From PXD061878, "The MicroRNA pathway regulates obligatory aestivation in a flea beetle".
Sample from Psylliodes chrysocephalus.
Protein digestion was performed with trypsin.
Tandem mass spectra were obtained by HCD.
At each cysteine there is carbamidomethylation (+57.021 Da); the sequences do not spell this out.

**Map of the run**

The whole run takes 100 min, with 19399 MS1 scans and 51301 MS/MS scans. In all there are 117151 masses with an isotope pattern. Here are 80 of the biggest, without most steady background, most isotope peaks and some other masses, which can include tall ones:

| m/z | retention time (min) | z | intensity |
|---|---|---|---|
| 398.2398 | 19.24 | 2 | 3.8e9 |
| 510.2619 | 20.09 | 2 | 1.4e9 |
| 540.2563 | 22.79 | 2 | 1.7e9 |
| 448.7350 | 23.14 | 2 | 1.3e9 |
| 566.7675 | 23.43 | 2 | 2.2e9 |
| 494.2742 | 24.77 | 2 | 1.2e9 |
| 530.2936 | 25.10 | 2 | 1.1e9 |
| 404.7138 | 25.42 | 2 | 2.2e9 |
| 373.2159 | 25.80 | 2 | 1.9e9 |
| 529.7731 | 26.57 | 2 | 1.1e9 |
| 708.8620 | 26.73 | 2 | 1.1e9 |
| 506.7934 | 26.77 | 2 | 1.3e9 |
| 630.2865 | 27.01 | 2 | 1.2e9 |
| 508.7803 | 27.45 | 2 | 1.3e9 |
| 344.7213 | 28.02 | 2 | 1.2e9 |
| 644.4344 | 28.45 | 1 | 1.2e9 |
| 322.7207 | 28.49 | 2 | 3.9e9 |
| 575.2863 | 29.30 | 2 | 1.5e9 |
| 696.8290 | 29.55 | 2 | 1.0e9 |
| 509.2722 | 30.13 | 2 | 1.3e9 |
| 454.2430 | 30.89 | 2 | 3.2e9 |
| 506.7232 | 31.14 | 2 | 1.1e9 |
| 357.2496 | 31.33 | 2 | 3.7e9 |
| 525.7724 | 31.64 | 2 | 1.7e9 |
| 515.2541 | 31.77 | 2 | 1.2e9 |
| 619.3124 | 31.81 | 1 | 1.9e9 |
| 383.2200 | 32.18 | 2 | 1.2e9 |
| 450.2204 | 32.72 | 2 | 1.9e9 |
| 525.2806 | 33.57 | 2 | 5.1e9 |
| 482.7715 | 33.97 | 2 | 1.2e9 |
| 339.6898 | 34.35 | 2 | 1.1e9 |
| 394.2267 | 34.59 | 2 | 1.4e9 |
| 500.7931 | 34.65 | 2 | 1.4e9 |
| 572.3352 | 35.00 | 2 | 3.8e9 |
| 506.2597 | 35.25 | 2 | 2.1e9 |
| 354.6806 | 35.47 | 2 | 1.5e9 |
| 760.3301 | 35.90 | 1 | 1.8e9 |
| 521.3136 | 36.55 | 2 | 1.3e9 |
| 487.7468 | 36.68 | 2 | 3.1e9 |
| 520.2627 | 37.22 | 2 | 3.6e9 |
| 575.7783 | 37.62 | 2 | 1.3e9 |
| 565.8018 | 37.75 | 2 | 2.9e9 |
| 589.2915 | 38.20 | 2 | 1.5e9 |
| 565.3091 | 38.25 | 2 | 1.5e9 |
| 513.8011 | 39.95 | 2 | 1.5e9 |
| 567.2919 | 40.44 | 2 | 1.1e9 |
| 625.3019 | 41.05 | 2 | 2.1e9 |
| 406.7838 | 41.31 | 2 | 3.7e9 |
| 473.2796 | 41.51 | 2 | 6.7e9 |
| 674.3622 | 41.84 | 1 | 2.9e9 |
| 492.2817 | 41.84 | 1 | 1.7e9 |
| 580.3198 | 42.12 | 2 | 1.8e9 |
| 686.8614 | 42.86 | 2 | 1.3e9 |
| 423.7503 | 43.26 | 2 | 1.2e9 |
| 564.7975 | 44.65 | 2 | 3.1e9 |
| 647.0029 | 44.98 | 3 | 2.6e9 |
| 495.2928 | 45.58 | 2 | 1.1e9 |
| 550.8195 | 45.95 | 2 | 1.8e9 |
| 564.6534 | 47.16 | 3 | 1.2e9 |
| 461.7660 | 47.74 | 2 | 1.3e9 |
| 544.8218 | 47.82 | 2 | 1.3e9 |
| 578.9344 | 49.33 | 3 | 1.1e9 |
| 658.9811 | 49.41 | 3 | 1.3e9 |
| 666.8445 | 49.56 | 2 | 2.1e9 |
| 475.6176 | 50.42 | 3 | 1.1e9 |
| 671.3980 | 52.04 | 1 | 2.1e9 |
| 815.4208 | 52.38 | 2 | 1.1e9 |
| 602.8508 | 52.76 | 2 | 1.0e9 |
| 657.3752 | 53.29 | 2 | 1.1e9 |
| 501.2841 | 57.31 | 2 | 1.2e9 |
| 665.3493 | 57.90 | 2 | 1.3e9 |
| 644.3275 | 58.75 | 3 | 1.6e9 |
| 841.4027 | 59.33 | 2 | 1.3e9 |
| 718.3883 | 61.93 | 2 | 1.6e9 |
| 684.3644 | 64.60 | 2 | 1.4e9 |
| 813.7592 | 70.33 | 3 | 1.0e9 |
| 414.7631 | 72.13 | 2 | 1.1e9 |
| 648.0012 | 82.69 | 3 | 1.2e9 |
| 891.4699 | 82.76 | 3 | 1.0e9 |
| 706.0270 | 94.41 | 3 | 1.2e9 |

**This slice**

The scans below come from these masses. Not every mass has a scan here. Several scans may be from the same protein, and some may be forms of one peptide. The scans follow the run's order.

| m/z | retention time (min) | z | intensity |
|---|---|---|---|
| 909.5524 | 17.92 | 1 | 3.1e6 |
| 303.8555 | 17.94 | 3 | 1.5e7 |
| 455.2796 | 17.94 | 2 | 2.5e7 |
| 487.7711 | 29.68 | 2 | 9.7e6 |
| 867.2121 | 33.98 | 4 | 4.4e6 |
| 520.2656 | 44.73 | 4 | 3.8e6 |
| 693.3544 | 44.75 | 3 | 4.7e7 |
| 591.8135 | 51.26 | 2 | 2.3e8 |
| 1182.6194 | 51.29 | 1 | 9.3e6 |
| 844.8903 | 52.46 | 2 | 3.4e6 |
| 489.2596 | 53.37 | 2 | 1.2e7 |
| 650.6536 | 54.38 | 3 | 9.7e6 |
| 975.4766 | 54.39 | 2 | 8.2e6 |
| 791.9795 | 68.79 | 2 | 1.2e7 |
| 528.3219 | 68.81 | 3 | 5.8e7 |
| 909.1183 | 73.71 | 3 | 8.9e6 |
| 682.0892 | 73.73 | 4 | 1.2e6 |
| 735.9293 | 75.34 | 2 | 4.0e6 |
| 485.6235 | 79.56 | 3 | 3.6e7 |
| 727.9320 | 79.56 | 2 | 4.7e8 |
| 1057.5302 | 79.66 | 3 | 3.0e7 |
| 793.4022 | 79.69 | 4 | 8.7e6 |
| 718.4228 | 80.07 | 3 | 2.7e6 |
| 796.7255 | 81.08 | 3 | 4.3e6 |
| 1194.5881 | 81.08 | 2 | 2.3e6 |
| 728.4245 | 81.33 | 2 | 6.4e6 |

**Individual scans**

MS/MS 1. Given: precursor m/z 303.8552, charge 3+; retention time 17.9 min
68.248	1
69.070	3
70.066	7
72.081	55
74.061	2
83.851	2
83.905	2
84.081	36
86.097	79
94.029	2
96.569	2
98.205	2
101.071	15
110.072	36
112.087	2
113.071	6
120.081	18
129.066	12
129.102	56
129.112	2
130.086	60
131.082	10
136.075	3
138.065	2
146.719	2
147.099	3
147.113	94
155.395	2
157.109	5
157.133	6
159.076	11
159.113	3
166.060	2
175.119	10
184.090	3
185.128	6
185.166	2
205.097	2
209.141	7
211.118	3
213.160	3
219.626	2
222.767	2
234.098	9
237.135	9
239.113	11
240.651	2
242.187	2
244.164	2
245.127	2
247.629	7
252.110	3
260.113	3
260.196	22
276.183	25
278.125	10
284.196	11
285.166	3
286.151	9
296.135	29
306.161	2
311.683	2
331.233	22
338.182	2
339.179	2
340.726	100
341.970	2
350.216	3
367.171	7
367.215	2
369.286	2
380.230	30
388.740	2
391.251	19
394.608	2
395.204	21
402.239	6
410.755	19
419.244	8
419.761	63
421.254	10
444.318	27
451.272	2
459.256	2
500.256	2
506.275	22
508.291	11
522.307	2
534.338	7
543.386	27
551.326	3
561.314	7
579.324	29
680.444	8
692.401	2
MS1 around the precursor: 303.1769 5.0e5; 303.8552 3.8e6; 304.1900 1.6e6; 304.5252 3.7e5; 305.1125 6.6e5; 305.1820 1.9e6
Possible sequences:
* AGTHVLAIK (prob. 99%)
Peak identities: y6++ at 340.726, y1 at 147.113, immonium L/I at 86.097, y8++ at 419.761, y1-NH3 at 130.086, y1-H2O at 129.102, immonium V at 72.081, immonium H at 110.072, immonium K-NH3 at 84.081, b6 at 579.324, internal-GTH at 296.135, y4 at 444.318, y5 at 543.386, y2 at 260.196, y3 at 331.233, internal-GTHV at 395.204, y7++ at 391.251, y8-H2O++ at 410.755, a2 at 101.071, b2 at 129.066, internal-TH at 239.113, internal-GT at 159.076, internal-VLA at 284.196, internal-GT-CO at 131.082, internal-GTH-H2O at 278.125, internal-HVLA at 421.254, internal-HV at 237.135, y6 at 680.444, internal-HV-CO at 209.141, b6-H2O at 561.314, b4 at 367.171, internal-LA-CO at 157.133, internal-LA at 185.128, b4++ at 184.090, internal-VL at 213.160, internal-HVL at 350.216, a6 at 551.326, internal-TH-CO at 211.118, a4 at 339.179, internal-VL-CO at 185.166, y1++ at 74.061, internal-THV at 338.182, y2-H2O at 242.187

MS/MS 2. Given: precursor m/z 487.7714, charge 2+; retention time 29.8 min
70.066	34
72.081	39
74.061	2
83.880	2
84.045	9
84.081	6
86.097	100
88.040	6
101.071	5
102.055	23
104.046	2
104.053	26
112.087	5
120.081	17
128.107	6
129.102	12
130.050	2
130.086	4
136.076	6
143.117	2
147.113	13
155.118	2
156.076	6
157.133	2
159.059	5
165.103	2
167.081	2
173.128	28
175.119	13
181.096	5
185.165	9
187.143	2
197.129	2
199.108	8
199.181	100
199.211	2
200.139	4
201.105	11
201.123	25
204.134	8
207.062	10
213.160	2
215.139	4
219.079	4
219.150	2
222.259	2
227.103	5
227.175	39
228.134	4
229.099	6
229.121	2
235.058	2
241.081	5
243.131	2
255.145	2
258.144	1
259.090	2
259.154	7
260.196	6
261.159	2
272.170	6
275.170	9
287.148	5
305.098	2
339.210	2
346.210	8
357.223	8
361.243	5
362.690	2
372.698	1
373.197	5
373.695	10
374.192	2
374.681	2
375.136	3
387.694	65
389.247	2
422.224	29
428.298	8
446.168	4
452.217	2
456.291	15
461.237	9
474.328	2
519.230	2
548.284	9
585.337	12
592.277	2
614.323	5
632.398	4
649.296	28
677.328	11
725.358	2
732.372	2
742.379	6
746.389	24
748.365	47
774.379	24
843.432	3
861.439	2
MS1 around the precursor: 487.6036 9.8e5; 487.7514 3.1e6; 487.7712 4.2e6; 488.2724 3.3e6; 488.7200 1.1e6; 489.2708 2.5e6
Possible sequences:
* LIVGMDAAGK (prob. 99%)
Peak identities: a2 at 199.181, immonium L/I at 86.097, y8 at 748.365, immonium V at 72.081, b2 at 227.175, y9-H2O++ at 422.224, y7 at 649.296, immonium M at 104.053, y1 at 147.113, y1-H2O at 129.102, y3 at 275.170, internal-IV-CO at 185.165, y5 at 461.237, y2 at 204.134, y4 at 346.210, immonium D at 88.040, immonium K-NH3 at 84.081, y1-NH3 at 130.086, internal-GMDA at 375.136, y9-H2O at 843.432, internal-IV at 213.160, y6 at 592.277, y8++ at 374.681, y9 at 861.439, y3-NH3 at 258.144

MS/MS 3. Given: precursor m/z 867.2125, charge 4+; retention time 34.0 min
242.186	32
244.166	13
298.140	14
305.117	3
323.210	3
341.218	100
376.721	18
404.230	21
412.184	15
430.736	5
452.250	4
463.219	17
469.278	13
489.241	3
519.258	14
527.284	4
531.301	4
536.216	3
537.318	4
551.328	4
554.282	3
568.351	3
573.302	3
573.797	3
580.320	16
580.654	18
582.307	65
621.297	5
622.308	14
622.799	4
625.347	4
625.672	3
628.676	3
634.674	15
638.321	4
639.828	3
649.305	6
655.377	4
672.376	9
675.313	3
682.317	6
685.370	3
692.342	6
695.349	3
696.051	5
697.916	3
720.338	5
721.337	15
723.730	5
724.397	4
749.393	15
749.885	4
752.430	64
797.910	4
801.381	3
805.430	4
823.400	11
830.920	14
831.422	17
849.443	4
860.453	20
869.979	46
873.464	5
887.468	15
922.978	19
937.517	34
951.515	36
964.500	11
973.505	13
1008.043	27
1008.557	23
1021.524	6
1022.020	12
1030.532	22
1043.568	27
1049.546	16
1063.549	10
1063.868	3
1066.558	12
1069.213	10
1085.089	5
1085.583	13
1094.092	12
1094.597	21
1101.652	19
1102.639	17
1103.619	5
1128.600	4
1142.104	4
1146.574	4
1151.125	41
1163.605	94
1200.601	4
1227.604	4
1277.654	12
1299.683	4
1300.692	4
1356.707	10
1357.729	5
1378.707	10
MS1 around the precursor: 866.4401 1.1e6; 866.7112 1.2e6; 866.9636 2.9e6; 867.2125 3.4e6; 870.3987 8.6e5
Possible sequences:
* LKPAETKPHVPPVSQEYLATNPEANPSVQPPK at M+2 (prob. 99%)
Peak identities: y3 at 341.218, y11 at 1163.605, y11++ at 582.307, y7 at 752.430, b16++ at 869.979, b21++ at 1151.125, b17++ at 951.515, y9 at 937.517, b2 at 242.186, b19++ at 1043.568, b18++ at 1008.043, b20++ isotope at 1094.597, b10 at 1101.652, b16+++ isotope at 580.654, y7++ at 376.721, y10-NH3 at 1049.546, b16+++ at 580.320, internal-NPEA at 412.184, b17+++ at 634.674, internal-PAE at 298.140, y2 at 244.166, y4 at 469.278, b20-NH3++ at 1085.583, y10 at 1066.558, y12 at 1277.654, b20++ at 1094.092, y13 at 1378.707, b25++ at 1356.707, b18+++ at 672.376, b20-H2O++ at 1085.089, b19+++ at 696.051, y4-NH3 at 452.250, y6 at 655.377, y8-NH3 at 849.443, b10++ at 551.328, y11-NH3 at 1146.574, internal-PPVSQE at 638.321, b24++ at 1299.683, b21-H2O++ at 1142.104, internal-PAETK at 527.284, y5 at 568.351, y11-NH3++ at 573.797, b13++ at 697.916, y11-H2O++ at 573.302, y3-H2O at 323.210

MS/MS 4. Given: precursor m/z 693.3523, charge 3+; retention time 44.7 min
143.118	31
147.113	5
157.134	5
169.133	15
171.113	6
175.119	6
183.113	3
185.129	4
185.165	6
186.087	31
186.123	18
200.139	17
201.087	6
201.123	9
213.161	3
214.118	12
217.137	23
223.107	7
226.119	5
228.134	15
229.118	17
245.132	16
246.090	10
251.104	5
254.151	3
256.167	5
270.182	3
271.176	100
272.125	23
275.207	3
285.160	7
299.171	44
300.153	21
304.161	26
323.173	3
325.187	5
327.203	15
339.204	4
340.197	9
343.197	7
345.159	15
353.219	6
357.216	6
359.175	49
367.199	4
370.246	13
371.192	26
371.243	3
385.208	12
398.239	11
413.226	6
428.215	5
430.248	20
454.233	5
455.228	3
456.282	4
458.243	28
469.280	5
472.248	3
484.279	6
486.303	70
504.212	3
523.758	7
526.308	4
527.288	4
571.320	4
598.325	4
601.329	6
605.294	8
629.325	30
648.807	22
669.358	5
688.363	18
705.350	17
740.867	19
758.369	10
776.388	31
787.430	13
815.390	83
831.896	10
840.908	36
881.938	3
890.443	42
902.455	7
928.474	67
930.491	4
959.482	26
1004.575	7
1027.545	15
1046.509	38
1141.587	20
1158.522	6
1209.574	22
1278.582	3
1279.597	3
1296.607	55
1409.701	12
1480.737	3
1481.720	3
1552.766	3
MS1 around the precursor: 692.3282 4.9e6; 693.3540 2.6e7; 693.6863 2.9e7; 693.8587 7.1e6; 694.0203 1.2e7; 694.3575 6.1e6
Possible sequences:
* AGGIVEAAISYSGDVSDPNKK (prob. 99%)
Peak identities: a4 at 271.176, y4 at 486.303, y12 at 1296.607, b4 at 299.171, y17++ at 890.443, y10 at 1046.509, y16++ at 840.908, b3 at 186.087, y15++ at 776.388, internal-VEAA at 371.192, y9 at 959.482, internal-EAA at 272.125, y11 at 1209.574, y12++ at 648.807, y14++ at 740.867, y6 at 688.363, y13++ at 705.350, internal-GGI at 228.134, internal-GGIV at 327.203, y7 at 787.430, a5 at 370.246, internal-EAAI at 385.208, y13 at 1409.701, b5 at 398.239, y16-H2O++ at 831.896, internal-PNK at 340.197, y11++ at 605.294, y10++ at 523.758, internal-AAIS at 343.197, y8 at 902.455, y5 at 601.329, b8 at 669.358, internal-AAI at 256.167, y1 at 147.113, y4-NH3 at 469.280, b7 at 598.325, b6 at 527.288, internal-DPNK at 455.228, y2 at 275.207, y12-NH3 at 1279.597, y14 at 1480.737, y17-NH3++ at 881.938, y12-H2O at 1278.582, internal-GIV at 270.182, y3-H2O at 371.243
Probable second peptide in the scan: IMNVIGEPIDER [z=2] - y1 at 175.119, b2 at 245.132, y2 at 304.161, b3 at 359.175, b4 at 458.243, y5 at 629.325, y6 at 758.369, y7 at 815.390, y8 at 928.474, y9 at 1027.545, y10 at 1141.587

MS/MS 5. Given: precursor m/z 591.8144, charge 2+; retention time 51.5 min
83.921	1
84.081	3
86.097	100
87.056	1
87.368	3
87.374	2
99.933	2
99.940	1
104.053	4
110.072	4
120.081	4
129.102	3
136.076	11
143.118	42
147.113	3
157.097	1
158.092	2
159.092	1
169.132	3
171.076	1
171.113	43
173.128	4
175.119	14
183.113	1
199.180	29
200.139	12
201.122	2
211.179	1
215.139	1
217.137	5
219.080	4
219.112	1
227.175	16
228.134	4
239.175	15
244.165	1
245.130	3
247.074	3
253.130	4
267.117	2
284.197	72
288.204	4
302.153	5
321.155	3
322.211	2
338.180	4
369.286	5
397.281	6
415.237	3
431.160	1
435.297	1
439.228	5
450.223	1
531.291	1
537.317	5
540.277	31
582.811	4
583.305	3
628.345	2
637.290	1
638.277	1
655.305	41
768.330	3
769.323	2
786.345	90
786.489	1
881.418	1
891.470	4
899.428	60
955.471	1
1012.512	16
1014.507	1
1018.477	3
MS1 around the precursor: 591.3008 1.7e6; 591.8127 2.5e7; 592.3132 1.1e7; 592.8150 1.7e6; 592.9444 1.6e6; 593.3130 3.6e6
Possible sequences:
* GLLLMDTTYR (prob. 99%)
Peak identities: immonium L/I at 86.097, y6 at 786.345, b3 at 284.197, y7 at 899.428, b2 at 171.113, a2 at 143.118, y5 at 655.305, y4 at 540.277, internal-LL-CO at 199.180, y8 at 1012.512, internal-LL at 227.175, y1 at 175.119, immonium Y at 136.076, b4 at 397.281, y3 at 439.228, internal-LM-CO at 217.137, a4 at 369.286, y2 at 338.180, p-H2O++ at 582.811, internal-MD-CO at 219.080, immonium M at 104.053, y2-NH3 at 321.155, p-NH3++ at 583.305, internal-MD at 247.074, y6-H2O at 768.330, internal-LM at 245.130, y6-NH3 at 769.323, y1-NH3 at 158.092, y7-H2O at 881.418, y5-H2O at 637.290, y5-NH3 at 638.277

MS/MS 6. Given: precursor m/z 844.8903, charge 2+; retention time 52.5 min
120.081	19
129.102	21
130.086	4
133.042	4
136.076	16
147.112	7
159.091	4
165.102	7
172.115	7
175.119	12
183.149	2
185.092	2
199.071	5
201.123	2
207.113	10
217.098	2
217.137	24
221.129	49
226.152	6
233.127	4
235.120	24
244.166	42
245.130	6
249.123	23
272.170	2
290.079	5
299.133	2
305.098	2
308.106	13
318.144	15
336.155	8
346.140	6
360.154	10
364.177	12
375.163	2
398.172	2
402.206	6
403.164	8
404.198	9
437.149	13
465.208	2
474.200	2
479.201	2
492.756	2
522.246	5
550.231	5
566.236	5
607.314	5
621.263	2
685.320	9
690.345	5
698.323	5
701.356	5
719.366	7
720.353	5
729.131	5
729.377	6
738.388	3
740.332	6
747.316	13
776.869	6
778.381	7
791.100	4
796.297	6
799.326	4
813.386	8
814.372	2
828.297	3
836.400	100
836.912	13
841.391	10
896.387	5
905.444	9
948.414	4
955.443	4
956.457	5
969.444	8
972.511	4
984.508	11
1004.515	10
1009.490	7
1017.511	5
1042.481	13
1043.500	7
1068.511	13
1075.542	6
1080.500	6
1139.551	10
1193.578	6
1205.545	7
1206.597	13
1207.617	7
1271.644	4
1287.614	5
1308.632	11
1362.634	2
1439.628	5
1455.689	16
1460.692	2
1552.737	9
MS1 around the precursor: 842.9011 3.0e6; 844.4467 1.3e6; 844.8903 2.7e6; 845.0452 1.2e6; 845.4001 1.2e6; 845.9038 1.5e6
Possible sequences:
* FCELAVQTGM[+15.9949]DVFR (prob. 90%)
Peak identities: immonium F at 120.081, y9 at 1068.511, b2 at 308.106, b3 at 437.149, y1 at 175.119, y9-CH4SO at 1004.515, y10 at 1139.551, y7 at 841.391, y8-CH4SO at 905.444, y8 at 969.444, y6 at 740.332, b4 at 550.231, immonium C(cam) at 133.042, b5 at 621.263
Probable second peptide in the scan: TFSFYSNGVYYDPK [z=2] - y1 at 147.112, y2 at 244.166, b2 at 249.123, b3 at 336.155, y5 at 685.320, y9 at 1042.481, y10 at 1205.545

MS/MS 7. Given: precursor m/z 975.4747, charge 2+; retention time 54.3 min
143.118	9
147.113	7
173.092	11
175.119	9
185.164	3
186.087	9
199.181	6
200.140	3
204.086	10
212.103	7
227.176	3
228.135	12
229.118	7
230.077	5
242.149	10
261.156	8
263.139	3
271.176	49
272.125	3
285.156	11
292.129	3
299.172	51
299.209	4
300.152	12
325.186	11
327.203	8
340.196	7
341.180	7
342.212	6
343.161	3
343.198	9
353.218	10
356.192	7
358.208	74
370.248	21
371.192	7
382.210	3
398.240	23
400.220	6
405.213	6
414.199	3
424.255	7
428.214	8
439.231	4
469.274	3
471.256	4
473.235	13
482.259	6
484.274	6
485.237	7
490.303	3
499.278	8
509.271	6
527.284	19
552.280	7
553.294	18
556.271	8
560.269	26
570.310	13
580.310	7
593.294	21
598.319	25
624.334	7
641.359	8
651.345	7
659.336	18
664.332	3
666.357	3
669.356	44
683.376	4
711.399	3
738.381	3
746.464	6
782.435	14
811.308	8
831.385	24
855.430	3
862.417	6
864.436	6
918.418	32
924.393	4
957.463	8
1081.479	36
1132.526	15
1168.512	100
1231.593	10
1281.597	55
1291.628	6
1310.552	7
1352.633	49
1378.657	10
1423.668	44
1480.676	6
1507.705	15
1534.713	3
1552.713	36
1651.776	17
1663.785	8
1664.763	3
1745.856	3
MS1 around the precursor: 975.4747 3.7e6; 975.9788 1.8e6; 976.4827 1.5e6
Compared with scan 4, the neutral mass is about 128.10 Da lighter. Shared peaks include scan 4's b3, b4, b5, b6, b7, b8 and y1. Shifted by that mass: scan 4's y4 to 358.208 (y3 here), y5 to 473.235 (y4 here), y6 to 560.269 (y5 here), y7 to 659.336 (y6 here), y9 to 831.385 (y8 here).
Possible sequences:
* AGGIVEAAISYSGDVSDPNK (prob. 99%)
Peak identities: y11 at 1168.512, y3 at 358.208, y12 at 1281.597, b4 at 299.172, y13 at 1352.633, a4 at 271.176, b8 at 669.356, y14 at 1423.668, y10 at 1081.479, y15 at 1552.713, y9 at 918.418, y5 at 560.269, b7 at 598.319, y8 at 831.385, b5 at 398.240, a5 at 370.248, b6 at 527.284, y6 at 659.336, y16 at 1651.776, b9 at 782.435, y4 at 473.235, internal-GGI at 228.135, internal-AAIS at 343.198, b3 at 186.087, a8 at 641.359, y2 at 261.156, internal-GGIV at 327.203, internal-VE at 229.118, y1 at 147.113, internal-PN at 212.103, internal-VEAA at 371.192, b7-H2O at 580.310, b8-H2O at 651.345, y3-NH3 at 341.180, y3-H2O at 340.196, b14 at 1291.628, b6-H2O at 509.271, y15-H2O at 1534.713, internal-EAA at 272.125

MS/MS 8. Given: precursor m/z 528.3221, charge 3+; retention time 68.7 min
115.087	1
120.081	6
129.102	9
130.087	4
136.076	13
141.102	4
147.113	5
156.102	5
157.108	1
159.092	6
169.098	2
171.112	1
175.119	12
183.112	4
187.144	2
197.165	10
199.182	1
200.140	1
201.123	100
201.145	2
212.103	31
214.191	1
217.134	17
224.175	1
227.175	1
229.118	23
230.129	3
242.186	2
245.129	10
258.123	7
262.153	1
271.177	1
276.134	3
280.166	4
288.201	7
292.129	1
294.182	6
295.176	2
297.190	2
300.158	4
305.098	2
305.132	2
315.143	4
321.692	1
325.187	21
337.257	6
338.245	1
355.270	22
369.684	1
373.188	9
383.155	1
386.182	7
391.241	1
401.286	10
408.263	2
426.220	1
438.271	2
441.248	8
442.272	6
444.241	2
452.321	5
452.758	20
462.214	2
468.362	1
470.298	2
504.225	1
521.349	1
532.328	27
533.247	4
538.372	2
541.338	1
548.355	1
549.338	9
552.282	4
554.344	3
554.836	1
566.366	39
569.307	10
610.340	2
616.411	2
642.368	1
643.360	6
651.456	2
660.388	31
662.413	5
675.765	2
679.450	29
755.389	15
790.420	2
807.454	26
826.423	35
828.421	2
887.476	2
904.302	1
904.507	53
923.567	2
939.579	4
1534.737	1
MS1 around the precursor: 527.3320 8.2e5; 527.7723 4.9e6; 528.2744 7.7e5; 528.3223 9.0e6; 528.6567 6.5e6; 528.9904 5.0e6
Possible sequences:
* KLIPNIPFQMLLR (prob. 99%)
Peak identities: y7 at 904.507, b5 at 566.366, y5 at 660.388, internal-PN at 212.103, b6 at 679.450, y4 at 532.328, y6 at 807.454, b3 at 355.270, internal-IPN at 325.187, y7++ at 452.758, internal-PF-CO at 217.134, y1 at 175.119, internal-PF at 245.129, y3 at 401.286, b5-NH3 at 549.338, internal-PFQ at 373.188, y2 at 288.201, b3-H2O at 337.257, y5-NH3 at 643.360, immonium F at 120.081, b4 at 452.321, internal-FQ at 276.134, internal-LIPN at 438.271, y3++ at 201.145, a6 at 651.456, a5 at 538.372, b8 at 923.567, y7-NH3++ at 444.241, y7-NH3 at 887.476, b2 at 242.186, y6-NH3 at 790.420, internal-LI at 227.175, internal-PFQM at 504.225, b2-H2O at 224.175, y1-H2O at 157.108, b3-NH3 at 338.245, y2-NH3 at 271.177, b5-H2O at 548.355, a2 at 214.191, internal-LI-CO at 199.182
Probable second peptide in the scan: DIAWQFFK [z=2] - y1 at 147.113, b2 at 229.118, y2 at 294.182, b3 at 300.158, y3 at 441.248, y4 at 569.307, y5 at 755.389, y6 at 826.423

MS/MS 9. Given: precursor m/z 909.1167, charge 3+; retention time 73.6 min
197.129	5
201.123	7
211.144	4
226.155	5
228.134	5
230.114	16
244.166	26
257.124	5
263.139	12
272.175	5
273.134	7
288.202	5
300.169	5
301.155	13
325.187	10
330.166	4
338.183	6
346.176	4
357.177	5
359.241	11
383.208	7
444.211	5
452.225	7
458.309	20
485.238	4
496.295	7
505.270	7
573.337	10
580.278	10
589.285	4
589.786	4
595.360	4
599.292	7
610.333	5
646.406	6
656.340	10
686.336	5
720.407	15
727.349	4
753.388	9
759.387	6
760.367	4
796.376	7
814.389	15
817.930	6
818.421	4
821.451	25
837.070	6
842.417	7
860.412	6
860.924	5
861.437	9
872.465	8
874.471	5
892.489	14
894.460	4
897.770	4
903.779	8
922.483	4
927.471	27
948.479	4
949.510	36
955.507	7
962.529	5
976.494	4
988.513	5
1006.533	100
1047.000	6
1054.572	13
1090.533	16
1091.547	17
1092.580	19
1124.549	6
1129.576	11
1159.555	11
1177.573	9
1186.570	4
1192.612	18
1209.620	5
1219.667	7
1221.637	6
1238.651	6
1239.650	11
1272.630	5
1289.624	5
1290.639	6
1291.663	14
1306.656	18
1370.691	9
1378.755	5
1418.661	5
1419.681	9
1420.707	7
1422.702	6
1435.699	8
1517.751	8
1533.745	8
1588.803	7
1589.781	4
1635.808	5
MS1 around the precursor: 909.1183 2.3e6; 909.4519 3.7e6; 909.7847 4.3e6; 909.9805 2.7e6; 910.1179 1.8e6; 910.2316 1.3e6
Possible sequences:
* VTHNFSQLYSLENWGGATFDVALR (prob. 99%)
Peak identities: y10 at 1006.533, y9 at 949.510, b8 at 927.471, y7 at 821.451, y4 at 458.309, y12 at 1306.656, y11 at 1192.612, b9 at 1090.533, internal-GAT at 230.114, y6 at 720.407, b7 at 814.389, y8 at 892.489, b10-H2O at 1159.555, y3 at 359.241, y5 at 573.337, b10-H2O++ at 580.278, b10 at 1177.573, b12 at 1419.681, y13 at 1435.699, b13 at 1533.745, b2 at 201.123, b5 at 599.292, b7-H2O at 796.376, b4 at 452.225, y22+++ at 842.417, b3 at 338.183, b11 at 1290.639, b14++ at 860.412, internal-SLEN at 444.211, b11-H2O at 1272.630, y2 at 288.202, y8-H2O at 874.471, internal-LEN at 357.177, y12-NH3 at 1289.624, y13-NH3 at 1418.661, y10-H2O at 988.513, y15 at 1635.808, internal-SLE at 330.166, b10++ isotope at 589.786, b10++ at 589.285

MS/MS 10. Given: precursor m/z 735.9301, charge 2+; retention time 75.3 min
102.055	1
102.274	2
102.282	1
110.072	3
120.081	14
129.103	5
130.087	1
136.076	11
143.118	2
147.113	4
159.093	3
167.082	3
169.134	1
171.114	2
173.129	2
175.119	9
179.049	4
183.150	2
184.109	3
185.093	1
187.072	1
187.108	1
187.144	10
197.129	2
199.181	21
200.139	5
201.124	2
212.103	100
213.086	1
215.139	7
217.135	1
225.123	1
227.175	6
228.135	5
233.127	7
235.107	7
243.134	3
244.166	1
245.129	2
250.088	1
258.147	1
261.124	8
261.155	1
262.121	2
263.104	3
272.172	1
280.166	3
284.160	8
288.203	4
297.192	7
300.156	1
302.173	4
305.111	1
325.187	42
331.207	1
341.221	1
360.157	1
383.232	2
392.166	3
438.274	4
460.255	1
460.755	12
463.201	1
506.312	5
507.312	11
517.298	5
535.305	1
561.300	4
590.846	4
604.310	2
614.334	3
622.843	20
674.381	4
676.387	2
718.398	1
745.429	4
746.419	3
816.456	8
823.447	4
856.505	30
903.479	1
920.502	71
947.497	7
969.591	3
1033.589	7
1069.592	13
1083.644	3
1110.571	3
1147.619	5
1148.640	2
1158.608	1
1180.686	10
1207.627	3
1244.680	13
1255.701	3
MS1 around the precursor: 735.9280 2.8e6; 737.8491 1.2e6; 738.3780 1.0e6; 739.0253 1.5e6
Possible sequences:
* LIPNIPFQM[+15.9949]LLR (prob. 99%)
Peak identities: y7 at 920.502, internal-IPN at 325.187, y7-CH4SO at 856.505, a2 at 199.181, y10++ at 622.843, immonium F at 120.081, y10 at 1244.680, y7++ at 460.755, y10-CH4SO at 1180.686, y1 at 175.119, y8 at 1033.589, b2 at 227.175, y9 at 1147.619, y8++ at 517.298, y2 at 288.203, y6 at 823.447, b4 at 438.274, y10-CH4SO++ at 590.846, y8-CH4SO at 969.591, y10-NH3++ at 614.334, y5 at 676.387, y7-NH3 at 903.479

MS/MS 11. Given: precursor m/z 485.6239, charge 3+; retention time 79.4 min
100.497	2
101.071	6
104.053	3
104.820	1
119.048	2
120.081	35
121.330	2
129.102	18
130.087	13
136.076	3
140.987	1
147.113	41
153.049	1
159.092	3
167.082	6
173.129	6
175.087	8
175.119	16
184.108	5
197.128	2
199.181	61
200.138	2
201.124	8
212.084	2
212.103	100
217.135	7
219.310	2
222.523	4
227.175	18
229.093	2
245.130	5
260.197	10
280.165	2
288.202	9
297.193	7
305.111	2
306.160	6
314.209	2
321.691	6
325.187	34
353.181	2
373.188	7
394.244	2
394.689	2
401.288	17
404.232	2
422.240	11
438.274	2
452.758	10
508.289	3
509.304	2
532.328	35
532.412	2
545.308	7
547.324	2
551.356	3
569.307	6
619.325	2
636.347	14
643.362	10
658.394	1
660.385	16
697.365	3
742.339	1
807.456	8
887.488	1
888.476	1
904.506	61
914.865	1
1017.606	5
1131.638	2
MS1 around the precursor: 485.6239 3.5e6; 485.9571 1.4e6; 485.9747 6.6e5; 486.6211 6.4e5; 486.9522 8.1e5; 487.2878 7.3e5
Relative to scan 10, this peptide measures about 16.00 Da lighter. The peaks in common include scan 10's b2, b4, y1 and y2. Moved by the same mass, divided by the ion's charge: that scan's y5 to 660.385, y6 to 807.456, y7 to 904.506, y7++ to 452.758, y8 to 1017.606.
Possible sequences:
* LIPNIPFQMLLR (prob. 99%)
Peak identities: internal-PN at 212.103, y7 at 904.506, a2 at 199.181, immonium F at 120.081, y4 at 532.328, internal-IPN at 325.187, b2 at 227.175, y3 at 401.288, y5 at 660.385, y1 at 175.119, internal-PNIP at 422.240, y7++ at 452.758, y5-NH3 at 643.362, y2 at 288.202, y6 at 807.456, internal-PFQ at 373.188, internal-PF-CO at 217.135, internal-PNIPF at 569.307, immonium Q at 101.071, internal-PN-CO at 184.108, internal-PF at 245.130, y8 at 1017.606, b5 at 551.356, internal-PNIPFQ at 697.365, immonium M at 104.053, y9 at 1131.638, y8++ at 509.304, b4 at 438.274, y6++ at 404.232, y7-NH3 at 887.488

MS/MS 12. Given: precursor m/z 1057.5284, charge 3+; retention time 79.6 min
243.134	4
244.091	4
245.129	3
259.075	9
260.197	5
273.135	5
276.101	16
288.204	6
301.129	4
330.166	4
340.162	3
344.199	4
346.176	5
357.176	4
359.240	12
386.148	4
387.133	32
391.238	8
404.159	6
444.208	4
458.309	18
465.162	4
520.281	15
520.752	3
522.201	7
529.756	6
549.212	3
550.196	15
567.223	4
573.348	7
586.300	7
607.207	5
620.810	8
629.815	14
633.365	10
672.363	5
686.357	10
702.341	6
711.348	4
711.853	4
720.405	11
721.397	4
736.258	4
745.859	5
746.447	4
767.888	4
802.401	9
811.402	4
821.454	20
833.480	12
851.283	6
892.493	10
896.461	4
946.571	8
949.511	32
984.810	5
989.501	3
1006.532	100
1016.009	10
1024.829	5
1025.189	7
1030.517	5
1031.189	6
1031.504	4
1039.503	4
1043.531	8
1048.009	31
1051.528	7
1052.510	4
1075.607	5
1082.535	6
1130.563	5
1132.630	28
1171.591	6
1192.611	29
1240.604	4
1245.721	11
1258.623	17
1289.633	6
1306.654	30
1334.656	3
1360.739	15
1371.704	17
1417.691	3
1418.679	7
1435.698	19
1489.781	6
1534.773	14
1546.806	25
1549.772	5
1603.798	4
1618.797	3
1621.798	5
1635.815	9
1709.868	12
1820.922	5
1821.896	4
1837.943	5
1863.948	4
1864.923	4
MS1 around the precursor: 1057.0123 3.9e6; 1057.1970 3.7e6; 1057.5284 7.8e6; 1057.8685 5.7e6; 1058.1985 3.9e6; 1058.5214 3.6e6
Possible sequences:
* ISPFVTHNFSQLYSLENWGGATFDVALR at M+1 (prob. 99%)
Peak identities: y10 at 1006.532, y9 at 949.511, y12 at 1306.654, y11 at 1192.611, y7 at 821.454, y13 at 1435.698, y4 at 458.309, b11 at 1258.623, b12 at 1371.704, b11++ at 629.815, b13 at 1534.773, y3 at 359.240, y6 at 720.405, y8 at 892.493, b12++ at 686.357, y15 at 1635.815, b14-H2O++ at 802.401, b11-H2O++ at 620.810, b9 at 1043.531, y13-NH3 at 1418.679, p-NH3+++ at 1051.528, b18++ at 1082.535, y2 at 288.204, y12-NH3 at 1289.633, b10 at 1130.563, internal-NW-CO at 273.135, b14 at 1621.798, b14-H2O at 1603.798, b8 at 896.461, b13++ at 767.888, b11-H2O at 1240.604, internal-SLE at 330.166, internal-NW at 301.129, internal-SLEN at 444.208, internal-EN at 244.091, internal-LE at 243.134, internal-PFV at 344.199, b14++ at 811.402, internal-LEN at 357.176, y15-NH3 at 1618.797, y13-H2O at 1417.691, internal-PF at 245.129

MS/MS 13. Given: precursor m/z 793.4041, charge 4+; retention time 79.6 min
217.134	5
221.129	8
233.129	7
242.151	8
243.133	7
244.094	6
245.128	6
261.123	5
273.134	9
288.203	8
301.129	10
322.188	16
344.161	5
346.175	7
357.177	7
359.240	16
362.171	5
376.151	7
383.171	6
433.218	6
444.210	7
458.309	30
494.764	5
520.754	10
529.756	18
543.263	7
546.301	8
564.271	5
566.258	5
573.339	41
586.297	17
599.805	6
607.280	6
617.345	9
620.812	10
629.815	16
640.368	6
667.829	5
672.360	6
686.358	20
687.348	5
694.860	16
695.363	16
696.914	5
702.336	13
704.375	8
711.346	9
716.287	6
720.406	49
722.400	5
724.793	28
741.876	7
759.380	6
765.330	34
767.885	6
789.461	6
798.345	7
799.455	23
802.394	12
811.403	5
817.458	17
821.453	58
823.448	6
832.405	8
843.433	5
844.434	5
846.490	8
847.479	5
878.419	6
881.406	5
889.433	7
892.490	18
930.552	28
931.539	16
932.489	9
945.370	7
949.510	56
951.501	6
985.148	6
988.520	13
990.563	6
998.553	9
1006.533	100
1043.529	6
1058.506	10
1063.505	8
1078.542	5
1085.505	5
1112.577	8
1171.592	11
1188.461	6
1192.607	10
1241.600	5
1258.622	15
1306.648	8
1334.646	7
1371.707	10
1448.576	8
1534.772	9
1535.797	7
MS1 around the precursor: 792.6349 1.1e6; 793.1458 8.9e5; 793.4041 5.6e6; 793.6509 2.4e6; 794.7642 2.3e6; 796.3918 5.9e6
Possible sequences:
* ISPFVTHNFSQLYSLENWGGATFDVALR at M+1 (prob. 98%)
Peak identities: y10 at 1006.533, y7 at 821.453, y9 at 949.510, y6 at 720.406, y5 at 573.339, y4 at 458.309, b12++ at 686.358, y8 at 892.490, b11++ at 629.815, y3 at 359.240, b11 at 1258.622, y10-H2O at 988.520, b14-H2O++ at 802.394, b12 at 1371.707, internal-NW at 301.129, y11 at 1192.607, b11-H2O++ at 620.812, b13 at 1534.772, internal-NW-CO at 273.134, y9-NH3 at 932.489, y12 at 1306.648, internal-QL at 242.151, y2 at 288.203, internal-SLEN at 444.210, internal-LE at 243.133, internal-LEN at 357.177, internal-PF at 245.128, b9 at 1043.529, internal-EN at 244.094, b13++ at 767.885, b13-NH3++ at 759.380, y10-H2O++ at 494.764, internal-PF-CO at 217.134, internal-FDV at 362.171, b14++ at 811.403, b11-NH3 at 1241.600

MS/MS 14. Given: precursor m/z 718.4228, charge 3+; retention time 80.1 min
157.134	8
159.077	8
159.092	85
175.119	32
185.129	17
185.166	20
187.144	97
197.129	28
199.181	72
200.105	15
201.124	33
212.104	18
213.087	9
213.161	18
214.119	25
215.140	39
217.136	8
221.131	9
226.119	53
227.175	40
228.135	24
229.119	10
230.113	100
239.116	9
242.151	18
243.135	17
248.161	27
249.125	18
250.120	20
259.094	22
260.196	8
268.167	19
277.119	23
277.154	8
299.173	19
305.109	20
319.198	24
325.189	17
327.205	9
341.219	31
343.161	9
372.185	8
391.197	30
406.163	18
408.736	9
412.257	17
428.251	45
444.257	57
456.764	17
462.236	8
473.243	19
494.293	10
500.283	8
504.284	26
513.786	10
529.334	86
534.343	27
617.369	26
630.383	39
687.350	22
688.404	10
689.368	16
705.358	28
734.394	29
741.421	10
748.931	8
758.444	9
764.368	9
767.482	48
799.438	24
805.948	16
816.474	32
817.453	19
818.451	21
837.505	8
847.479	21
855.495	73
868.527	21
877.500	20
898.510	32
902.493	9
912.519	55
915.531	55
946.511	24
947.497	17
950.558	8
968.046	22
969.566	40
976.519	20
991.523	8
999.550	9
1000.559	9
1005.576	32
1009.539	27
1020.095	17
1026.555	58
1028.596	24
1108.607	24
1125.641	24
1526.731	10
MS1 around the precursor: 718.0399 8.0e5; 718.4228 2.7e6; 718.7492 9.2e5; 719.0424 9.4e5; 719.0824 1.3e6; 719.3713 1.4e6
Possible sequences:
* LLNYLAQVLVNGPQTPLATK (prob. 90%)
Peak identities: y5 at 529.334, y8 at 855.495, a2 at 199.181, y10 at 1026.555, y9 at 912.519, b8 at 915.531, y8++ at 428.251, b2 at 227.175, y6 at 630.383, b8-NH3 at 898.510, b7 at 816.474, b3 at 341.219, internal-LNY at 391.197, y10-NH3 at 1009.539, y2 at 248.161, b5 at 617.369, b4 at 504.284, y3 at 319.198, y11 at 1125.641, y11-NH3 at 1108.607, b7-NH3 at 799.438, internal-AQV at 299.173, y9++ at 456.764, internal-LAQV at 412.257, b6 at 688.404, y7-NH3 at 741.421, y10++ at 513.786, y7 at 758.444, internal-LVN at 327.205, internal-NYLA at 462.236

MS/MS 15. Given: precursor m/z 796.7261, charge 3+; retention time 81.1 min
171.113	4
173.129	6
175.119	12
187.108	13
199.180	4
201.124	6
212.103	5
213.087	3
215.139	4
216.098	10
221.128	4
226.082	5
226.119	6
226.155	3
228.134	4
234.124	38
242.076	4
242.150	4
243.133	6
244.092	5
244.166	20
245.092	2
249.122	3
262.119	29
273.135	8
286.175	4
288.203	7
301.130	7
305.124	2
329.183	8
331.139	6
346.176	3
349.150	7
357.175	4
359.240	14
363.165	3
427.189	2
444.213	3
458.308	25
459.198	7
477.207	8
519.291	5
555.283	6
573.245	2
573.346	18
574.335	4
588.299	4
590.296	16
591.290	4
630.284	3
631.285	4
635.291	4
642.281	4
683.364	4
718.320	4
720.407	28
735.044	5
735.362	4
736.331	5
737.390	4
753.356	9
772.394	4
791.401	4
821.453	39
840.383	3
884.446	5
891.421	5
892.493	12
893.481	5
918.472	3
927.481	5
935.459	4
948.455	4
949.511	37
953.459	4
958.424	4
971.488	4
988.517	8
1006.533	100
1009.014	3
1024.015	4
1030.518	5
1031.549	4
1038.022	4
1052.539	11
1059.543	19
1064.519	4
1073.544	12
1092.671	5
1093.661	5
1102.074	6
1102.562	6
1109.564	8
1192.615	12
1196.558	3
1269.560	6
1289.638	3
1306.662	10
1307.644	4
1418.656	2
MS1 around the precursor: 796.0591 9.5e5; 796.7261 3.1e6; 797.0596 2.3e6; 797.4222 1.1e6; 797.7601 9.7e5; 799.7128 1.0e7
Relative to scan 9, this peptide measures about 337.17 Da lighter. Recurring here: that scan's y4, y6, y7, y8, y9, y10, y11 and y12. Moved by the same mass: that scan's b5 to 262.119 (b2 here), b7 to 477.207 (b4 here), b8 to 590.296 (b5 here), b9 to 753.356 (b6 here), b10 to 840.383 (b7 here).
Possible sequences:
* NFSQLYSLENWGGATFDVALR (prob. 99%)
Peak identities: y10 at 1006.533, y7 at 821.453, a2 at 234.124, y9 at 949.511, b2 at 262.119, y6 at 720.407, y4 at 458.308, b5 at 590.296, y3 at 359.240, y11 at 1192.615, y1 at 175.119, y8 at 892.493, y12 at 1306.662, internal-SQ at 216.098, b6 at 753.356, internal-NW-CO at 273.135, y10-H2O at 988.517, b4 at 477.207, internal-SQL at 329.183, internal-NW at 301.130, b4-H2O at 459.198, y2 at 288.203, b3 at 349.150, internal-LE at 243.133, internal-SL-CO at 173.129, internal-SL at 201.124, b3-H2O at 331.139, internal-EN at 244.092, internal-EN-H2O at 226.082, y16-NH3++ at 891.421, b6-NH3 at 736.331, internal-LEN at 357.175, b9-H2O at 1064.519, internal-TF-CO at 221.128, internal-LE-CO at 215.139, y11-NH3++ at 588.299, b8-H2O at 935.459, internal-QL at 242.150, internal-VA at 171.113, b7 at 840.383, internal-TF at 249.122, b10 at 1196.558, internal-FSQ at 363.165, y12-NH3 at 1289.638, y13-NH3 at 1418.656, b2-NH3 at 245.092

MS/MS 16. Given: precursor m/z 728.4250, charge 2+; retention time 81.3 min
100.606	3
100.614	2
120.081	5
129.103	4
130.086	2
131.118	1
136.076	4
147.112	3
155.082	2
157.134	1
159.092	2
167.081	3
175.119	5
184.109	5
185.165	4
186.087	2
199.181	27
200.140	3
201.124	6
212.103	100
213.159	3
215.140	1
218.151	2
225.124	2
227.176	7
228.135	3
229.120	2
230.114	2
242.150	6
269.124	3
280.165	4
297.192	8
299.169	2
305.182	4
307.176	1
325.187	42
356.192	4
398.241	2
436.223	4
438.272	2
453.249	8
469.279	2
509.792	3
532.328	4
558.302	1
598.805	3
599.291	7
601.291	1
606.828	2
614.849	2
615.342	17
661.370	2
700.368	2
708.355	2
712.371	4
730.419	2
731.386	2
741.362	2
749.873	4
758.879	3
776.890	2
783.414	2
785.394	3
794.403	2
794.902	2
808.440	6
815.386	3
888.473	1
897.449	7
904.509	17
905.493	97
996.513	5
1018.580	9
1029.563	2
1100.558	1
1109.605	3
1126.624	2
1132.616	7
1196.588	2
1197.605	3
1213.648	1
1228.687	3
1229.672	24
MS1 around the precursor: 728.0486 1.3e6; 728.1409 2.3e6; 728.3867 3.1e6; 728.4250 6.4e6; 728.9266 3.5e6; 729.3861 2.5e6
Relative to scan 11, this peptide measures about 0.99 Da heavier. Recurring here: scan 11's b2, b4, y1 and y4. Shifted by that mass, divided by the ion's charge: that scan's y5 to 661.370, y6 to 808.440, y7 to 905.493, y7++ to 453.249, y8 to 1018.580.
Possible sequences:
* LIPNIPFQ[+0.9840]MLLR (prob. 99%)
Peak identities: internal-PN at 212.103, y7 at 905.493, internal-IPN at 325.187, a2 at 199.181, y10 at 1229.672, y10++ at 615.342, y8 at 1018.580, y7++ at 453.249, b2 at 227.176, y9 at 1132.616, y6 at 808.440, internal-PN-CO at 184.109, y1 at 175.119, immonium F at 120.081, y4 at 532.328, internal-NI at 228.135, internal-NI-CO at 200.140, y8++ at 509.792, y5 at 661.370, b4 at 438.272, y10-NH3++ at 606.828, internal-PFQ[+0.9840]MLL at 731.386, y7-NH3 at 888.473, y9-NH3++ at 558.302

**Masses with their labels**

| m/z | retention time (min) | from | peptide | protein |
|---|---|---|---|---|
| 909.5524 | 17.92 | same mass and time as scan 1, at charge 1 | AGTHVLAIK | Pyruvate carboxylase (A0A9P0CYZ9) |
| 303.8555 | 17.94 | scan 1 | AGTHVLAIK | Pyruvate carboxylase (A0A9P0CYZ9) |
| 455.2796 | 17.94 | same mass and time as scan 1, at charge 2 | AGTHVLAIK | Pyruvate carboxylase (A0A9P0CYZ9) |
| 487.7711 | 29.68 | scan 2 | LIVGMDAAGK | Pyruvate carboxylase (A0A9P0CYZ9) |
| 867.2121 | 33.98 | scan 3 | LKPAETKPHVPPVSQEYLATNPEANPSVQPPK at M+2 | Pyruvate carboxylase (A0A9P0CYZ9) |
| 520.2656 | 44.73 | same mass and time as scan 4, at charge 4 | AGGIVEAAISYSGDVSDPNKK | Pyruvate carboxylase (A0A9P0CYZ9) |
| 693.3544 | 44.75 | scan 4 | AGGIVEAAISYSGDVSDPNKK | Pyruvate carboxylase (A0A9P0CYZ9) |
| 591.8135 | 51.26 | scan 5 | GLLLMDTTYR | Pyruvate carboxylase (A0A9P0CYZ9) |
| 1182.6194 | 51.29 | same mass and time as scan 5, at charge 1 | GLLLMDTTYR | Pyruvate carboxylase (A0A9P0CYZ9) |
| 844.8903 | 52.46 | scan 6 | FCELAVQTGM[+15.9949]DVFR | Pyruvate carboxylase (A0A9P0CYZ9) |
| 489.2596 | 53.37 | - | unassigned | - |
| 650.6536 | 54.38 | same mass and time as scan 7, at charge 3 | AGGIVEAAISYSGDVSDPNK | Pyruvate carboxylase (A0A9P0CYZ9) |
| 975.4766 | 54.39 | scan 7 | AGGIVEAAISYSGDVSDPNK | Pyruvate carboxylase (A0A9P0CYZ9) |
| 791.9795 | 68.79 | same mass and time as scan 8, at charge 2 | KLIPNIPFQMLLR | Pyruvate carboxylase (A0A9P0CYZ9) |
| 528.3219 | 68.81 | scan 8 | KLIPNIPFQMLLR | Pyruvate carboxylase (A0A9P0CYZ9) |
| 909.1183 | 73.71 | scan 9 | VTHNFSQLYSLENWGGATFDVALR | Pyruvate carboxylase (A0A9P0CYZ9) |
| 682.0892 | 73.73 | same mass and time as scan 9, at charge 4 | VTHNFSQLYSLENWGGATFDVALR | Pyruvate carboxylase (A0A9P0CYZ9) |
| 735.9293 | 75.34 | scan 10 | LIPNIPFQM[+15.9949]LLR | Pyruvate carboxylase (A0A9P0CYZ9) |
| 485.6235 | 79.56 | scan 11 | LIPNIPFQMLLR | Pyruvate carboxylase (A0A9P0CYZ9) |
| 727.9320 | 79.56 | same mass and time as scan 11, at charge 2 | LIPNIPFQMLLR | Pyruvate carboxylase (A0A9P0CYZ9) |
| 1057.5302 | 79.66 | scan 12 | ISPFVTHNFSQLYSLENWGGATFDVALR at M+1 | Pyruvate carboxylase (A0A9P0CYZ9) |
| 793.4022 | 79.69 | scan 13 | ISPFVTHNFSQLYSLENWGGATFDVALR at M+1 | Pyruvate carboxylase (A0A9P0CYZ9) |
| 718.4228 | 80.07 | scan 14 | LLNYLAQVLVNGPQTPLATK | Pyruvate carboxylase (A0A9P0CYZ9) |
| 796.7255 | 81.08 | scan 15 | NFSQLYSLENWGGATFDVALR | Pyruvate carboxylase (A0A9P0CYZ9) |
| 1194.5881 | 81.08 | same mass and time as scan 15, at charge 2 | NFSQLYSLENWGGATFDVALR | Pyruvate carboxylase (A0A9P0CYZ9) |
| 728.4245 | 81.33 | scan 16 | LIPNIPFQ[+0.9840]MLLR | Pyruvate carboxylase (A0A9P0CYZ9) |

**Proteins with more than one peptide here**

- Scans 1, 2, 3, 4, 5, 6, 7, 8, 9, 10, 11, 12, 13, 14, 15 and 16: 13 peptides of Pyruvate carboxylase (PSYICH_LOCUS11609, A0A9P0CYZ9). These scans cover residues 494-545, 568-577, 596-623, 638-650, 668-681, 692-722 and 739-747 of its 1184 residues.